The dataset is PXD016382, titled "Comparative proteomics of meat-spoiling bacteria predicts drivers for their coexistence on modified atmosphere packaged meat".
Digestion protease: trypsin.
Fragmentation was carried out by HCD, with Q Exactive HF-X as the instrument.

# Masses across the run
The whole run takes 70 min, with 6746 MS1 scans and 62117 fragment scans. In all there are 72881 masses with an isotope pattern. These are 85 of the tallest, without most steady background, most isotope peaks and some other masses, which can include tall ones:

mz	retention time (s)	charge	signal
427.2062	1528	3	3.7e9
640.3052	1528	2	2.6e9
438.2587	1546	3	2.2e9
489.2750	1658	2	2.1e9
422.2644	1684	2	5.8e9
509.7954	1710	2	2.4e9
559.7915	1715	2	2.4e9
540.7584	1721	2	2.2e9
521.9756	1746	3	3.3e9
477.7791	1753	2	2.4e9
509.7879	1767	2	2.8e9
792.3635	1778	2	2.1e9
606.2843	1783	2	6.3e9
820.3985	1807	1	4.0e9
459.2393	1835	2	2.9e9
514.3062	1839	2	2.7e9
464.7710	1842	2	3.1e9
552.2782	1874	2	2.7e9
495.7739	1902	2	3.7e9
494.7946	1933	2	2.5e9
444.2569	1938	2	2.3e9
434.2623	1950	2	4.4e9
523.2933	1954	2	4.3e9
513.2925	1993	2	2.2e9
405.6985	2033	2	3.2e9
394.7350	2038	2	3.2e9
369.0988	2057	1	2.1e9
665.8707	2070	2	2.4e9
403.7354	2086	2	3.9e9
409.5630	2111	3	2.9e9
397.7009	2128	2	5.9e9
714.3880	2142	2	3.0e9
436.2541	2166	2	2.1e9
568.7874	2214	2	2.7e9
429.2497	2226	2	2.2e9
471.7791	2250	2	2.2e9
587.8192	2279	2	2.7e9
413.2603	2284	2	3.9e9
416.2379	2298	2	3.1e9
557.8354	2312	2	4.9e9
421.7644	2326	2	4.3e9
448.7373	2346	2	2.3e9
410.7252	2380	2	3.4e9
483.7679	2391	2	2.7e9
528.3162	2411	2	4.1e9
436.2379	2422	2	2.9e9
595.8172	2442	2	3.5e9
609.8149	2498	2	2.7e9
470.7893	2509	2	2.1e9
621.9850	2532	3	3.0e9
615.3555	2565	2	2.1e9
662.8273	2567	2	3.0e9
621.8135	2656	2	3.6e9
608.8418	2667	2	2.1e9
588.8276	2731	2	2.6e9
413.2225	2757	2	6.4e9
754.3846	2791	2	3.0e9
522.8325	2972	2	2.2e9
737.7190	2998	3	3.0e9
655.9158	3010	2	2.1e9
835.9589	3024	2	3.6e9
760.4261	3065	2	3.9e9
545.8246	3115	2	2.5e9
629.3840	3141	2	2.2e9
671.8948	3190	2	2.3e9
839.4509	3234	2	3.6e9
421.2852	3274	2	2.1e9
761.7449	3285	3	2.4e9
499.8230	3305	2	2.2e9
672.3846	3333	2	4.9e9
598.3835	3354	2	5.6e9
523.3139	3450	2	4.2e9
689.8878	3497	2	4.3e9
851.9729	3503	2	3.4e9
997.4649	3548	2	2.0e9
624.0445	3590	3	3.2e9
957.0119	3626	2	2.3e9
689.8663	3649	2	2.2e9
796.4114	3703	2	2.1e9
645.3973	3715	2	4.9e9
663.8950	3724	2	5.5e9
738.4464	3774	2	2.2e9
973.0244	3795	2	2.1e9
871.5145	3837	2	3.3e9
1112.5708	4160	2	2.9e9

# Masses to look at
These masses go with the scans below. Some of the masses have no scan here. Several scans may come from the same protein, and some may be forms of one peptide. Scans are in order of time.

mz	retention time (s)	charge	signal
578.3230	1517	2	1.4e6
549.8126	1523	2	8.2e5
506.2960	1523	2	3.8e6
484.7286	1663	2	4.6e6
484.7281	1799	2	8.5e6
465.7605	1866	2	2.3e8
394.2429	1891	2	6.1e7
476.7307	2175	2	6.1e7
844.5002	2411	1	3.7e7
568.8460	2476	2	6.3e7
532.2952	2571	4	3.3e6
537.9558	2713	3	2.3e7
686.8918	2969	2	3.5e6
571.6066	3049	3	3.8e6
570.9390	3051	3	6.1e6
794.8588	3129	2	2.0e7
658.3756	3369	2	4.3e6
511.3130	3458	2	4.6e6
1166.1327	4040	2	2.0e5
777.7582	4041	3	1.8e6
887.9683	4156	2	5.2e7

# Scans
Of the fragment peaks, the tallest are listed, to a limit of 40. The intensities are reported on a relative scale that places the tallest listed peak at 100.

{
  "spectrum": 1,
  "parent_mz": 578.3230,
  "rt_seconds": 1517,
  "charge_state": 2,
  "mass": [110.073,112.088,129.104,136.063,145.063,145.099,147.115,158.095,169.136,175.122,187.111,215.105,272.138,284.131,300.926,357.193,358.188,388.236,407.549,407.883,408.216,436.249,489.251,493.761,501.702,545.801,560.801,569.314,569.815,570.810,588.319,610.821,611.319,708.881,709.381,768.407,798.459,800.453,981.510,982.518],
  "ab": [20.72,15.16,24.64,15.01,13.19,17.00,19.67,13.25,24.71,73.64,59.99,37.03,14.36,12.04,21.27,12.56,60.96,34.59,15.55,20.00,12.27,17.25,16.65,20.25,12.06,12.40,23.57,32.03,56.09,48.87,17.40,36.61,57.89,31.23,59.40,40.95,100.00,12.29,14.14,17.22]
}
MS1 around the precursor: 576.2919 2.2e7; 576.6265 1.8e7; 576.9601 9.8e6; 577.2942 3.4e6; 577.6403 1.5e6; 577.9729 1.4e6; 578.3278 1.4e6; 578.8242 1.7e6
Matched peaks:
- 175.122: y1
- 388.236: y3
- 588.319: y5
- 798.459: y7
- 145.063: b2
- 358.188: b4
- 768.407: b8
- 158.095: y1-NH3
- 272.138: y2-NH3
- 569.314: precursor-H2O^2+
- 569.815: precursor-NH3^2+
- 112.088: imm(R-NH3)
Likeliest peptide: GSGRPIAEVNR (confident, 99%)

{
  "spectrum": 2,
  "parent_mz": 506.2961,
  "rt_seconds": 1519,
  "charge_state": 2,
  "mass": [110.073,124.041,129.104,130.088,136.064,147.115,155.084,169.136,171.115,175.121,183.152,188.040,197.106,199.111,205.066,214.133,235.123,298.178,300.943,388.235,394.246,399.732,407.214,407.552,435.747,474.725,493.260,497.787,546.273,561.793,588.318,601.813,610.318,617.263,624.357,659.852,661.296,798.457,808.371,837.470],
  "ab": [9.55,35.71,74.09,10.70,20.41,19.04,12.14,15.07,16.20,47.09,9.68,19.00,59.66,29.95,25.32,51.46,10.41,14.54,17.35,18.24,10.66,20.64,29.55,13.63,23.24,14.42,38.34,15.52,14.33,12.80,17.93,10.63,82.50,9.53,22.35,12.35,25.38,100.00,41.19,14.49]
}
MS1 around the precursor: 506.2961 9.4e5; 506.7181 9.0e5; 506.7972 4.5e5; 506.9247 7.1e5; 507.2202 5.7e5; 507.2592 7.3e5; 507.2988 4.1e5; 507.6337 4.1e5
Against scan 1, this peptide measures about 144.05 Da lighter. Recurring here: scan 1's y1, y3, y5 and y7. Shifted by that mass: scan 1's b4 to 214.133 (b2 here), b8 to 624.357 (b6 here).
Matched peaks:
- 175.121: y1
- 388.235: y3
- 588.318: y5
- 798.457: y7
- 399.732: y7^2+
- 214.133: b2
- 624.357: b6
- 837.470: b8
- 197.106: b2-NH3
- 497.787: precursor-NH3^2+
Likeliest peptide: GRPIAEVNR (fairly confident, 95%)

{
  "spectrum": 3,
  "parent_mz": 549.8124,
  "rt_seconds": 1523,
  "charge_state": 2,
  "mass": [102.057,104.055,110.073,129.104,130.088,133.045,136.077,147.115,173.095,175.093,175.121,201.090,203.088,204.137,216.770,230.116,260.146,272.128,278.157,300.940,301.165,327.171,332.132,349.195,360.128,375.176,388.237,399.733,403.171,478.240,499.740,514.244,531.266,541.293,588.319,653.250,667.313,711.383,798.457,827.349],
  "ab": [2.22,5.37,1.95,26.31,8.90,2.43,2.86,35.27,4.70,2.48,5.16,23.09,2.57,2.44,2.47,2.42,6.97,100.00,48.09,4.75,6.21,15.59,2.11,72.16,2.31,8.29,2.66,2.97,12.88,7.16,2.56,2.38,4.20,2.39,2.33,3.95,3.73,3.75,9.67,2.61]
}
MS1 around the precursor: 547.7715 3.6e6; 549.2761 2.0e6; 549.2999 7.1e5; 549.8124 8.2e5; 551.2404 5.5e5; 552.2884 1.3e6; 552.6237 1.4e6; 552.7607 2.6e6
Against scan 1, this peptide measures about 57.02 Da lighter. The peaks in common include scan 1's y1, y3, y5 and y7. Shifted by that mass: that scan's b4 to 301.165 (b3 here), b8 to 711.383 (b7 here).
Matched peaks:
- 175.121: y1
- 388.237: y3
- 588.319: y5
- 798.457: y7
- 399.733: y7^2+
- 301.165: b3
- 711.383: b7
- 541.293: precursor-NH3^2+
- 102.057: imm(E)
Likeliest peptide: SGRPIAEVNR (tentative, 50%) / something unlisted (tentative, 50%)

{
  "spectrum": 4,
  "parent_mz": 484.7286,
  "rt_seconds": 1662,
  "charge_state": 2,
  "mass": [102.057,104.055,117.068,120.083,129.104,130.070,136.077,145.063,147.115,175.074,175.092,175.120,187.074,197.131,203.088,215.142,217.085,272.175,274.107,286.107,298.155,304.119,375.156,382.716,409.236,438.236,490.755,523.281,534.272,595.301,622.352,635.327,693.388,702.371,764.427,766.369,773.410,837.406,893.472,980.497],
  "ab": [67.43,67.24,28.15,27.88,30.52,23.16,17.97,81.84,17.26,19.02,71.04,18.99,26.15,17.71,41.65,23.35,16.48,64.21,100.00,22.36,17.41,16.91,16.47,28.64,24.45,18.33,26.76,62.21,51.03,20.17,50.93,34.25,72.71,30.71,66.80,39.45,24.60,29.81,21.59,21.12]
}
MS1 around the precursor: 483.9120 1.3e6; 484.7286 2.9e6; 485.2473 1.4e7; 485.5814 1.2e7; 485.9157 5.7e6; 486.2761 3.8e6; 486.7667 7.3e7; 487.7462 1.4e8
Matched peaks:
- 147.115: y1
- 635.327: y5
- 766.369: y6
- 837.406: y7
- 203.088: b2
- 129.104: y1-H2O
- 702.371: y6-CH4SO
- 773.410: y7-CH4SO
- 175.092: a2
- 104.055: imm(M)
Likeliest peptide: MAMNQM[+15.9949]VK (confident, 98%)
Probably mixed in: SGEISSEAAVNHPR, charge 3, m/z 485.25; its peaks: b2 145.063, y1 175.120, y2 272.175, b3 274.107, y3 409.236, y4 523.281, y5 622.352, y6 693.388, y7 764.427, y8 893.472, y9 980.497

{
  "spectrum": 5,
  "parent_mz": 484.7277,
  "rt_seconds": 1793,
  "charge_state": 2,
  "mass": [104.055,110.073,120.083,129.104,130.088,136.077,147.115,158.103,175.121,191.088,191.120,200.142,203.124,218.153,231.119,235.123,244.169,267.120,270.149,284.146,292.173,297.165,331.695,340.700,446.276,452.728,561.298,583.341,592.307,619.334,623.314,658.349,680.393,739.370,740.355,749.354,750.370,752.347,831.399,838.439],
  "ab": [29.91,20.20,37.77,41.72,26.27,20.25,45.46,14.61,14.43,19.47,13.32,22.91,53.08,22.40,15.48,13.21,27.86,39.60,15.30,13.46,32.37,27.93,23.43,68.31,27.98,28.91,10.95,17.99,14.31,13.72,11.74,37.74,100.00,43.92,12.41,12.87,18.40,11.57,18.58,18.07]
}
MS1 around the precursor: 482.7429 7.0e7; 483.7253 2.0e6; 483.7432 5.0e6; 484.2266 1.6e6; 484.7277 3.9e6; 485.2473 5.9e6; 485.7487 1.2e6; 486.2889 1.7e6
Matched peaks:
- 147.115: y1
- 619.334: y5
- 750.370: y6
- 130.088: y1-NH3
- 191.088: a2
- 104.055: imm(M)
Likeliest peptide: M[+15.9949]AMNQMVK (leaning, 75%) / MAM[+15.9949]NQMVK (doubtful, 10%)
Too few site-determining ions to place the modification firmly.

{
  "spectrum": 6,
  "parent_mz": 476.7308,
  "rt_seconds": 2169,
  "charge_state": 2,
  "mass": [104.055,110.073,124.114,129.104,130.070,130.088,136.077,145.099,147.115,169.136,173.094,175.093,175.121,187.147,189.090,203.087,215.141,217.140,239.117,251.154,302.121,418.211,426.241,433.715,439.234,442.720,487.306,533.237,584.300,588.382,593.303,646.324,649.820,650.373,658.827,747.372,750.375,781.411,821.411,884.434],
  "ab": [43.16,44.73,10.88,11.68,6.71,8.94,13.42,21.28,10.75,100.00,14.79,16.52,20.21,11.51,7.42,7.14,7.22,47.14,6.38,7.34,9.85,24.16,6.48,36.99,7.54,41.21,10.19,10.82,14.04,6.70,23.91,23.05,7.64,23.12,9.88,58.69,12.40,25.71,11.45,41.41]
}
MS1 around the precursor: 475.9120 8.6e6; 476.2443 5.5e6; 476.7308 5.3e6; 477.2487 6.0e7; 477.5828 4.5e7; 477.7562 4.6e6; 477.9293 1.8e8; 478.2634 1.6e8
Compared with scan 4, the neutral mass is about 16.00 Da lighter. Recurring here: that scan's b2 and y1. Shifted by that mass: that scan's y6 to 750.375, y7 to 821.411.
Matched peaks:
- 147.115: y1
- 750.375: y6
- 821.411: y7
- 203.087: b2
- 130.088: y1-NH3
- 175.093: a2
- 104.055: imm(M)
Likeliest peptide: MAMNQMVK (fairly confident, 90%)

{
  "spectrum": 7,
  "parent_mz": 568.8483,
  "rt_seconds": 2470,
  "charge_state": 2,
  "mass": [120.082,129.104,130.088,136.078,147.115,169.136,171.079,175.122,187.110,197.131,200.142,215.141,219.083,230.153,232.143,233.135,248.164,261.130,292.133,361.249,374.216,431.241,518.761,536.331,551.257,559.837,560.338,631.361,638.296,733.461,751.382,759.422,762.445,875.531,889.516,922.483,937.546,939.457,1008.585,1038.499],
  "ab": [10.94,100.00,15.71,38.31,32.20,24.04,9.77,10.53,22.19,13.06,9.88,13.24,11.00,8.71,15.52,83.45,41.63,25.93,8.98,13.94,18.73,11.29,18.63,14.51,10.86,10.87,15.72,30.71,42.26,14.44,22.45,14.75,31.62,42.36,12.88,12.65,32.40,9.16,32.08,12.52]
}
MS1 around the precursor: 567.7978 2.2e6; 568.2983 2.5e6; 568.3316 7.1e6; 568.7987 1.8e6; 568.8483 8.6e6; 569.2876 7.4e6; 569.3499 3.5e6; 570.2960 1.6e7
Matched peaks:
- 147.115: y1
- 248.164: y2
- 361.249: y3
- 733.461: y7
- 937.546: y9
- 1008.585: y10
- 200.142: b2
- 129.104: y1-H2O
- 130.088: y1-NH3
- 230.153: y2-H2O
- 559.837: precursor-H2O^2+
- 120.082: imm(F)
Likeliest peptide: KAGFGTLTLTK (confident, 99%)

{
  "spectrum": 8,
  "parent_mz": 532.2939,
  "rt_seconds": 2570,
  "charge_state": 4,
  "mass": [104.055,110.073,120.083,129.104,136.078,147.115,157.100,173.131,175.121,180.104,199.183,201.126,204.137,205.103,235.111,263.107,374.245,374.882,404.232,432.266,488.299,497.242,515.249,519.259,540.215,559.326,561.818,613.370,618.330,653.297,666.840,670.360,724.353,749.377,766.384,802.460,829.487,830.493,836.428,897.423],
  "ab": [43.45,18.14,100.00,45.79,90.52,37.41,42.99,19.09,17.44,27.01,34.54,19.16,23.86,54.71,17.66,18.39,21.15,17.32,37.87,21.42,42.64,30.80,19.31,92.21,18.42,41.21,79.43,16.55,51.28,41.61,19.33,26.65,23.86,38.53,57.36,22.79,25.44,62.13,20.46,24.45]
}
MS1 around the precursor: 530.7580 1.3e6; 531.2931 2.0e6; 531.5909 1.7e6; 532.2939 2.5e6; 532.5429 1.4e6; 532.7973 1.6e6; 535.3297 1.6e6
Matched peaks:
- 147.115: y1
- 204.137: y2
- 374.245: y4
- 559.326: y6
- 488.299: b8^2+
- 561.818: b9^2+
- 374.882: b9^3+
- 129.104: y1-H2O
- 670.360: y7-NH3
- 104.055: imm(M)
- 110.073: imm(H)
- 136.078: imm(Y)
Likeliest peptide: LYLHHVLVM[+15.9949]PGYQGQGLGK (fairly confident, 90%)

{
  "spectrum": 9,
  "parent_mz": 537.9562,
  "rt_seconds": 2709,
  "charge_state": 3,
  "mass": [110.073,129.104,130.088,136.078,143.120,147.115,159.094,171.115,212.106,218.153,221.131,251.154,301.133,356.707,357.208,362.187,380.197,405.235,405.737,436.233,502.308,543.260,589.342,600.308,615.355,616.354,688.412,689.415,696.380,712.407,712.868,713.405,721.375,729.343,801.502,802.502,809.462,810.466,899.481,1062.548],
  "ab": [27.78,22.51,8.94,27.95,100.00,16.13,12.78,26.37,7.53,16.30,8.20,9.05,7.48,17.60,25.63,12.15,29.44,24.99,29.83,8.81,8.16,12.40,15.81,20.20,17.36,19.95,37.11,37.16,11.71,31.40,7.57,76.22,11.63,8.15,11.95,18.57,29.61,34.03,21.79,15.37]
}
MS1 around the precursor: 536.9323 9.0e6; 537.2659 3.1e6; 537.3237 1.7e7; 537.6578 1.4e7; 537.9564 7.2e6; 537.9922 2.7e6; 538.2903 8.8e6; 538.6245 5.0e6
Matched peaks:
- 147.115: y1
- 218.153: y2
- 502.308: y5
- 616.354: y6
- 713.405: y7
- 357.208: y7^2+
- 899.481: y8
- 1062.548: y9
- 600.308: y10^2+
- 721.375: y12^2+
- 171.115: b2
- 129.104: y1-H2O
- 130.088: y1-NH3
- 696.380: y7-NH3
- 712.868: y12-NH3^2+
- 143.120: a2
- 212.106: int. PN
- 251.154: int. LH
- 301.133: int. HY
- 362.187: int. ELH-H2O
- 380.197: int. ELH
- 543.260: int. ELHY
- 110.073: imm(H)
- 136.078: imm(Y)
- 159.094: imm(W)
Likeliest peptide: AVELHYWPNNGIAK (confident, 99%)
Probably mixed in: KPYSIVIPPPNVTGK, charge 3, m/z 537.32; its peaks: b5 589.342, y6 615.355, b6 688.412, y7 712.407, b7 801.502, y8 809.462

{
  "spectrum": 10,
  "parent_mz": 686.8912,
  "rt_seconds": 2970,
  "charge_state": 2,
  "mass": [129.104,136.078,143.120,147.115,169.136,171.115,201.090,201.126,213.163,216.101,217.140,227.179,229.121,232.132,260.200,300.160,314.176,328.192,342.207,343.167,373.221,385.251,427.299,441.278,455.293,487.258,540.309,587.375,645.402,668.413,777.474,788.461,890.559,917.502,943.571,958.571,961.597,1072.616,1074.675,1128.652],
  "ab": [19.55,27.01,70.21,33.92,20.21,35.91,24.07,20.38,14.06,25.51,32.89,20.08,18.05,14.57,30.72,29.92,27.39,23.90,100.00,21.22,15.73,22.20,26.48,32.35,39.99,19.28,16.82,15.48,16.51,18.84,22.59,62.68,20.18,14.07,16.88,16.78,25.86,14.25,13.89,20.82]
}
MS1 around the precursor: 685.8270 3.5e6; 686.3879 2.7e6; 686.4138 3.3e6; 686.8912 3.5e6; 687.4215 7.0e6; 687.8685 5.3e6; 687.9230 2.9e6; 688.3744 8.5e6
Matched peaks:
- 147.115: y1
- 645.402: y6
- 943.571: y9
- 1128.652: y11
- 217.140: a2
Likeliest peptide: IMGQANISLLGQK (tentative, 40%) / something unlisted (tentative, 60%)

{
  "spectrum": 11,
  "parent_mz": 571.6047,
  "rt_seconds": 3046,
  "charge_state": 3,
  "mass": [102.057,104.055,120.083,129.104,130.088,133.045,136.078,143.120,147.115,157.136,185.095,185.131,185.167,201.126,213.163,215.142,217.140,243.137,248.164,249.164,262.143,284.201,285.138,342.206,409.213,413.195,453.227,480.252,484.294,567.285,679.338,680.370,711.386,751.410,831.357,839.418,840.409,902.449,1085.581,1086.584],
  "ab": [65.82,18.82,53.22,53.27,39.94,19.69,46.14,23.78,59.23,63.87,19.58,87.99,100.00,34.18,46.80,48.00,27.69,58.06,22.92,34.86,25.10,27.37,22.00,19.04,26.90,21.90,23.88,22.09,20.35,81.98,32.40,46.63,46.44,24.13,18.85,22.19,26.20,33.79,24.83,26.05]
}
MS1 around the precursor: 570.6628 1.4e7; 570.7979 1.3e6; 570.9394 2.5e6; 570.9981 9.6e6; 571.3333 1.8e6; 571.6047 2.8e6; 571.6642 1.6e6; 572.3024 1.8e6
Matched peaks:
- 147.115: y1
- 262.143: y2
- 409.213: y3
- 480.252: y4
- 567.285: y5
- 680.370: y6
- 751.410: y7
- 285.138: b2
- 413.195: b3
- 831.357: b7
- 129.104: y1-H2O
- 130.088: y1-NH3
- 102.057: imm(E)
- 104.055: imm(M)
- 120.083: imm(F)
Likeliest peptide: FHQMSAEEALSAFDK picked at isotope +2 (confident, 99%)

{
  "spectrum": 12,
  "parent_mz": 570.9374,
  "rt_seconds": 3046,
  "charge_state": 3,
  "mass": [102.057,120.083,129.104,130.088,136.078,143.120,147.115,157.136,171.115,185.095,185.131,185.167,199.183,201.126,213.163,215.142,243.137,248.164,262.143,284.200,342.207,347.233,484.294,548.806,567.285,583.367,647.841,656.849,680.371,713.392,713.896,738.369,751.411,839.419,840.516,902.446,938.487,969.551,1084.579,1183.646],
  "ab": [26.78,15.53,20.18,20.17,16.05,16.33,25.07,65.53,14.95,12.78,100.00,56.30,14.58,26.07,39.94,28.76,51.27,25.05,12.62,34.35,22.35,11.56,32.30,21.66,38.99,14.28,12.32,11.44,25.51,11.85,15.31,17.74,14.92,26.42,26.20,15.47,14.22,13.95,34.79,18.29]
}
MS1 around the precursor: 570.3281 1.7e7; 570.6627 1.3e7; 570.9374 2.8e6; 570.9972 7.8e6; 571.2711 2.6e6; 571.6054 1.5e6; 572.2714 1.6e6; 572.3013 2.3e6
Matched peaks:
- 147.115: y1
- 262.143: y2
- 567.285: y5
- 680.371: y6
- 751.411: y7
- 129.104: y1-H2O
- 130.088: y1-NH3
- 102.057: imm(E)
- 120.083: imm(F)
Likeliest peptide: FHQMSAEEALSAFDK (fairly confident, 90%)
Probably mixed in: IAVLEVDEGSLVHVTK, charge 3, m/z 570.33; its peaks: b2 185.131, y2 248.164, b3 284.200, y3 347.233, y4 484.294, y5 583.367, y9 969.551, y10 1084.579, y11 1183.646

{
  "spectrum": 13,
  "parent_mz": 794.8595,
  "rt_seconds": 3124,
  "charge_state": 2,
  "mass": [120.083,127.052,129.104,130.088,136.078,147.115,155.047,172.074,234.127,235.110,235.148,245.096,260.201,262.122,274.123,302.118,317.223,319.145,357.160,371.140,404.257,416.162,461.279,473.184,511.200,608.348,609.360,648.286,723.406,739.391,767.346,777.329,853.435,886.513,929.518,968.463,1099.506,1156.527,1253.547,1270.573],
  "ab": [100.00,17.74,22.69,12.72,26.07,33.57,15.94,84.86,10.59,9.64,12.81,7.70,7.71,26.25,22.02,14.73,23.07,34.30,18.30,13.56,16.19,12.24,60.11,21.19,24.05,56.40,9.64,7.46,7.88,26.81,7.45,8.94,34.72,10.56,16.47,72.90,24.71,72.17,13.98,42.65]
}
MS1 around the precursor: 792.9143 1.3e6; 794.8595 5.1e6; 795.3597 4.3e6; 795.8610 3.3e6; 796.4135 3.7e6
Matched peaks:
- 147.115: y1
- 260.201: y2
- 317.223: y3
- 404.257: y4
- 461.279: y5
- 608.348: y6
- 739.391: y7
- 853.435: y8
- 968.463: y9
- 1099.506: y10
- 1156.527: y11
- 1270.573: y12
- 172.074: b2
- 319.145: b3
- 129.104: y1-H2O
- 130.088: y1-NH3
- 1253.547: y12-NH3
- 155.047: b2-NH3
- 302.118: b3-NH3
- 416.162: b4-NH3
- 473.184: b5-NH3
- 234.127: int. NF-CO
- 262.122: int. NF
- 120.083: imm(F)
Likeliest peptide: GNFNGMDNMFGSGIK (confident, 99%)

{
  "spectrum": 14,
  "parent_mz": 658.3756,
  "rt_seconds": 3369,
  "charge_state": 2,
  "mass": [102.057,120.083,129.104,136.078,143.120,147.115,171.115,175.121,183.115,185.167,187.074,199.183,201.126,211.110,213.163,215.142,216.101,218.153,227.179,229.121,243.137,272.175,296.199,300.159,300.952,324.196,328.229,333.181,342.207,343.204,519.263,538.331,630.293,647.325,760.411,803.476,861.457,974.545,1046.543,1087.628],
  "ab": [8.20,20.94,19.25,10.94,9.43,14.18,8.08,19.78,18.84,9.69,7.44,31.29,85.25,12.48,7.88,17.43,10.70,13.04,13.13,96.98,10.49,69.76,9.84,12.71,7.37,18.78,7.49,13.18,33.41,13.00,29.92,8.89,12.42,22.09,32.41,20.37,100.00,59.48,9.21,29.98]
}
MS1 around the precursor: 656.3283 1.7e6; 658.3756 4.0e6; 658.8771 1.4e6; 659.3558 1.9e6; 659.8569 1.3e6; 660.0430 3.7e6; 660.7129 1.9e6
Matched peaks:
- 147.115: y1
- 218.153: y2
- 333.181: y3
- 519.263: y4
- 647.325: y5
- 760.411: y6
- 861.457: y7
- 974.545: y8
- 1087.628: y9
- 229.121: b2
- 342.207: b3
- 129.104: y1-H2O
- 630.293: y5-NH3
- 211.110: b2-H2O
- 324.196: b3-H2O
- 538.331: b5-H2O
- 102.057: a1
- 201.126: a2
- 185.167: int. VI-CO
- 187.074: int. DA
- 199.183: int. II-CO
- 213.163: int. VI
- 215.142: int. IT
- 227.179: int. II
- 328.229: int. IIT
- 343.204: int. TLQ
Likeliest peptide: EVIITLQWDAK (confident, 99%)

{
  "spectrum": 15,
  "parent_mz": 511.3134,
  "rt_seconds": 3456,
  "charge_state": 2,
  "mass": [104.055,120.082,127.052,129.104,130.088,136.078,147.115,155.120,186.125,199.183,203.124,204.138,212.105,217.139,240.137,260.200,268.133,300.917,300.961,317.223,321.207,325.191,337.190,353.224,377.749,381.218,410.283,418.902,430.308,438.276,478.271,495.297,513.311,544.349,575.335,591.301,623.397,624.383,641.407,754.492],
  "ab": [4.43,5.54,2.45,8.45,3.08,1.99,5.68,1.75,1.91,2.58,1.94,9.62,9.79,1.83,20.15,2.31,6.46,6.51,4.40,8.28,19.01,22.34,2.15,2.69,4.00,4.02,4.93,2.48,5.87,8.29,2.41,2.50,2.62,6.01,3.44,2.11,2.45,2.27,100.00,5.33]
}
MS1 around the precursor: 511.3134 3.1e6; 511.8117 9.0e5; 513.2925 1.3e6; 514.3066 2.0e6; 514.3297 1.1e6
Matched peaks:
- 147.115: y1
- 204.138: y2
- 317.223: y3
- 430.308: y4
- 544.349: y5
- 641.407: y6
- 321.207: y6^2+
- 754.492: y7
- 377.749: y7^2+
- 268.133: b3
- 381.218: b4
- 478.271: b5
- 129.104: y1-H2O
- 130.088: y1-NH3
- 186.125: y2-H2O
- 624.383: y6-NH3
- 127.052: a2
- 240.137: a3
- 353.224: a4
- 212.105: int. PN
- 325.191: int. LPN
- 438.276: int. LLPN
- 495.297: int. PNLLG
Likeliest peptide: D[-18.0106]GLLPNLLGK (fairly confident, 85%) / something unlisted (doubtful, 15%)

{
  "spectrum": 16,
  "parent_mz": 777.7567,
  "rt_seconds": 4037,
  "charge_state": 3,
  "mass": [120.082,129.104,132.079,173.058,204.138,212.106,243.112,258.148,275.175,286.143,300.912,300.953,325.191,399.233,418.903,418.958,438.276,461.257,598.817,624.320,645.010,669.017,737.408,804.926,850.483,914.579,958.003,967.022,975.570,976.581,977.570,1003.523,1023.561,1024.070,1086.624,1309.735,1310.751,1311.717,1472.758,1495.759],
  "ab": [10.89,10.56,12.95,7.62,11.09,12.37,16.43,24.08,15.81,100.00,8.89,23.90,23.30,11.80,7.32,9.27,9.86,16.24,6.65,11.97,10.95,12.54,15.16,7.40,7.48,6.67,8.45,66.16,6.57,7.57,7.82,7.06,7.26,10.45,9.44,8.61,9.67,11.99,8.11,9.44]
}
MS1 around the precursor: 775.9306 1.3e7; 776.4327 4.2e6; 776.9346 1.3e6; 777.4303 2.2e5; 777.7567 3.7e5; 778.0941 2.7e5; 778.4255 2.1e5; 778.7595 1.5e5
Matched peaks:
- 204.138: y2
- 275.175: y3
- 461.257: y4
- 624.320: y5
- 737.408: y6
- 850.483: y7
- 1495.759: y13
- 804.926: y14^2+
- 967.022: y17^2+
- 1023.561: y18^2+
- 173.058: b2
- 286.143: b3
- 399.233: b4
- 129.104: y1-H2O
- 958.003: y17-H2O^2+
- 258.148: a3
- 212.106: int. PN
- 325.191: int. LPN
- 438.276: int. LLPN
- 1024.070: y18^2+ isotope
Likeliest peptide: DGLLPNLLGKDTEDILYWAGK (confident, 99%)

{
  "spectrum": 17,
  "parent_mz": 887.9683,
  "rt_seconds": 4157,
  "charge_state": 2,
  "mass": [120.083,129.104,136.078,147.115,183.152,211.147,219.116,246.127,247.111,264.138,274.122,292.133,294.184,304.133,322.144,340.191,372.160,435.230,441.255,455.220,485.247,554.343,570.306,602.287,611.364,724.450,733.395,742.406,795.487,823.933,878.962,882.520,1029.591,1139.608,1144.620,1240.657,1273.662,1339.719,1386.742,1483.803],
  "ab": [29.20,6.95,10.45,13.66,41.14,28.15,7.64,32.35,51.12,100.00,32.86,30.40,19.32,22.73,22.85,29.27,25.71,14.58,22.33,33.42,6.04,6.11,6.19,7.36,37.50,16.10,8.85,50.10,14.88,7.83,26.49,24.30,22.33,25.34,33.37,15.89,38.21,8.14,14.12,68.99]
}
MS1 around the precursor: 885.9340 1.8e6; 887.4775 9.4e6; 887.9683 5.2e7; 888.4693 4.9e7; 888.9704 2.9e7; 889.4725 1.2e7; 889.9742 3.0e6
Matched peaks:
- 147.115: y1
- 294.184: y2
- 441.255: y3
- 554.343: y4
- 611.364: y5
- 724.450: y6
- 795.487: y7
- 882.520: y8
- 1029.591: y9
- 1144.620: y10
- 1273.662: y11
- 1386.742: y12
- 1483.803: y13
- 742.406: y13^2+
- 823.933: y14^2+
- 292.133: b2
- 129.104: y1-H2O
- 733.395: y13-H2O^2+
- 274.122: b2-H2O
- 372.160: b3-NH3
- 485.247: b4-NH3
- 264.138: a2
- 878.962: precursor-H2O^2+
- 183.152: int. PL-CO
- 211.147: int. PL
- 340.191: int. PLE
- 455.220: int. PLED
- 602.287: int. PLEDF
- 120.083: imm(F)
- 136.078: imm(Y)
Likeliest peptide: QYPLEDFSAIGLFFK (confident, 99%)

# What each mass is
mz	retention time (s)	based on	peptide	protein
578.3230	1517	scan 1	GSGRPIAEVNR	ffh
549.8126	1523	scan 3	SGRPIAEVNR (uncertain)	ffh, if the peptide is right
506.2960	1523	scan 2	GRPIAEVNR	ffh
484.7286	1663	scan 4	MAMNQM[+15.9949]VK	ffh
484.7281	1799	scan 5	M[+15.9949]AMNQMVK (site uncertain)	ffh
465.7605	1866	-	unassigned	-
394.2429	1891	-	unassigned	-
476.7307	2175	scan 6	MAMNQMVK	ffh
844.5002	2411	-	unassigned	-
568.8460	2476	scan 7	KAGFGTLTLTK	DUF2507 domain-containing protein (A0A7Z8CYJ8)
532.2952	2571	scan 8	LYLHHVLVM[+15.9949]PGYQGQGLGK	GNAT family N-acetyltransferase (A0AAW8RCP5)
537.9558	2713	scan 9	AVELHYWPNNGIAK	GNAT family N-acetyltransferase (A0AAW8RCP5)
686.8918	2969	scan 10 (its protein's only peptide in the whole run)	IMGQANISLLGQK (only a guess)	ABC transporter permease (A0A2R8A1P8), if the peptide is right (rests on one peptide)
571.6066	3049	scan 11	FHQMSAEEALSAFDK picked at isotope +2	DUF2507 domain-containing protein (A0A7Z8CYJ8)
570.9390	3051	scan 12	FHQMSAEEALSAFDK	DUF2507 domain-containing protein (A0A7Z8CYJ8)
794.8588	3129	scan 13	GNFNGMDNMFGSGIK	ffh
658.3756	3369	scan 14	EVIITLQWDAK	DUF2507 domain-containing protein (A0A7Z8CYJ8)
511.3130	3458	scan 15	D[-18.0106]GLLPNLLGK	DUF2507 domain-containing protein (A0A7Z8CYJ8)
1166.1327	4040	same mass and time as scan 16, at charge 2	DGLLPNLLGKDTEDILYWAGK	DUF2507 domain-containing protein (A0A7Z8CYJ8)
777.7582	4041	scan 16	DGLLPNLLGKDTEDILYWAGK	DUF2507 domain-containing protein (A0A7Z8CYJ8)
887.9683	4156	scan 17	QYPLEDFSAIGLFFK	DUF2507 domain-containing protein (A0A7Z8CYJ8)

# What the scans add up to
- Scans 1, 2, 4, 5, 6 and 13: 4 peptides of Signal recognition particle protein (ffh, A0A2R8A0P3). These scans cover residues 405-415, 433-447 and 453-460 of its 472 residues. Scan 3 may belong here too.
- Scans 7, 11, 12, 14, 15, 16 and 17: 6 peptides of DUF2507 domain-containing protein (CKN69_12935, A0A7Z8CYJ8). These scans cover residues 29-49, 54-79, 136-146 and 266-280 of its 318 residues.
- Scans 8 and 9: 2 peptides of GNAT family N-acetyltransferase (MX635_06315, A0AAW8RCP5). These scans cover residues 89-107 and 124-137 of its 156 residues.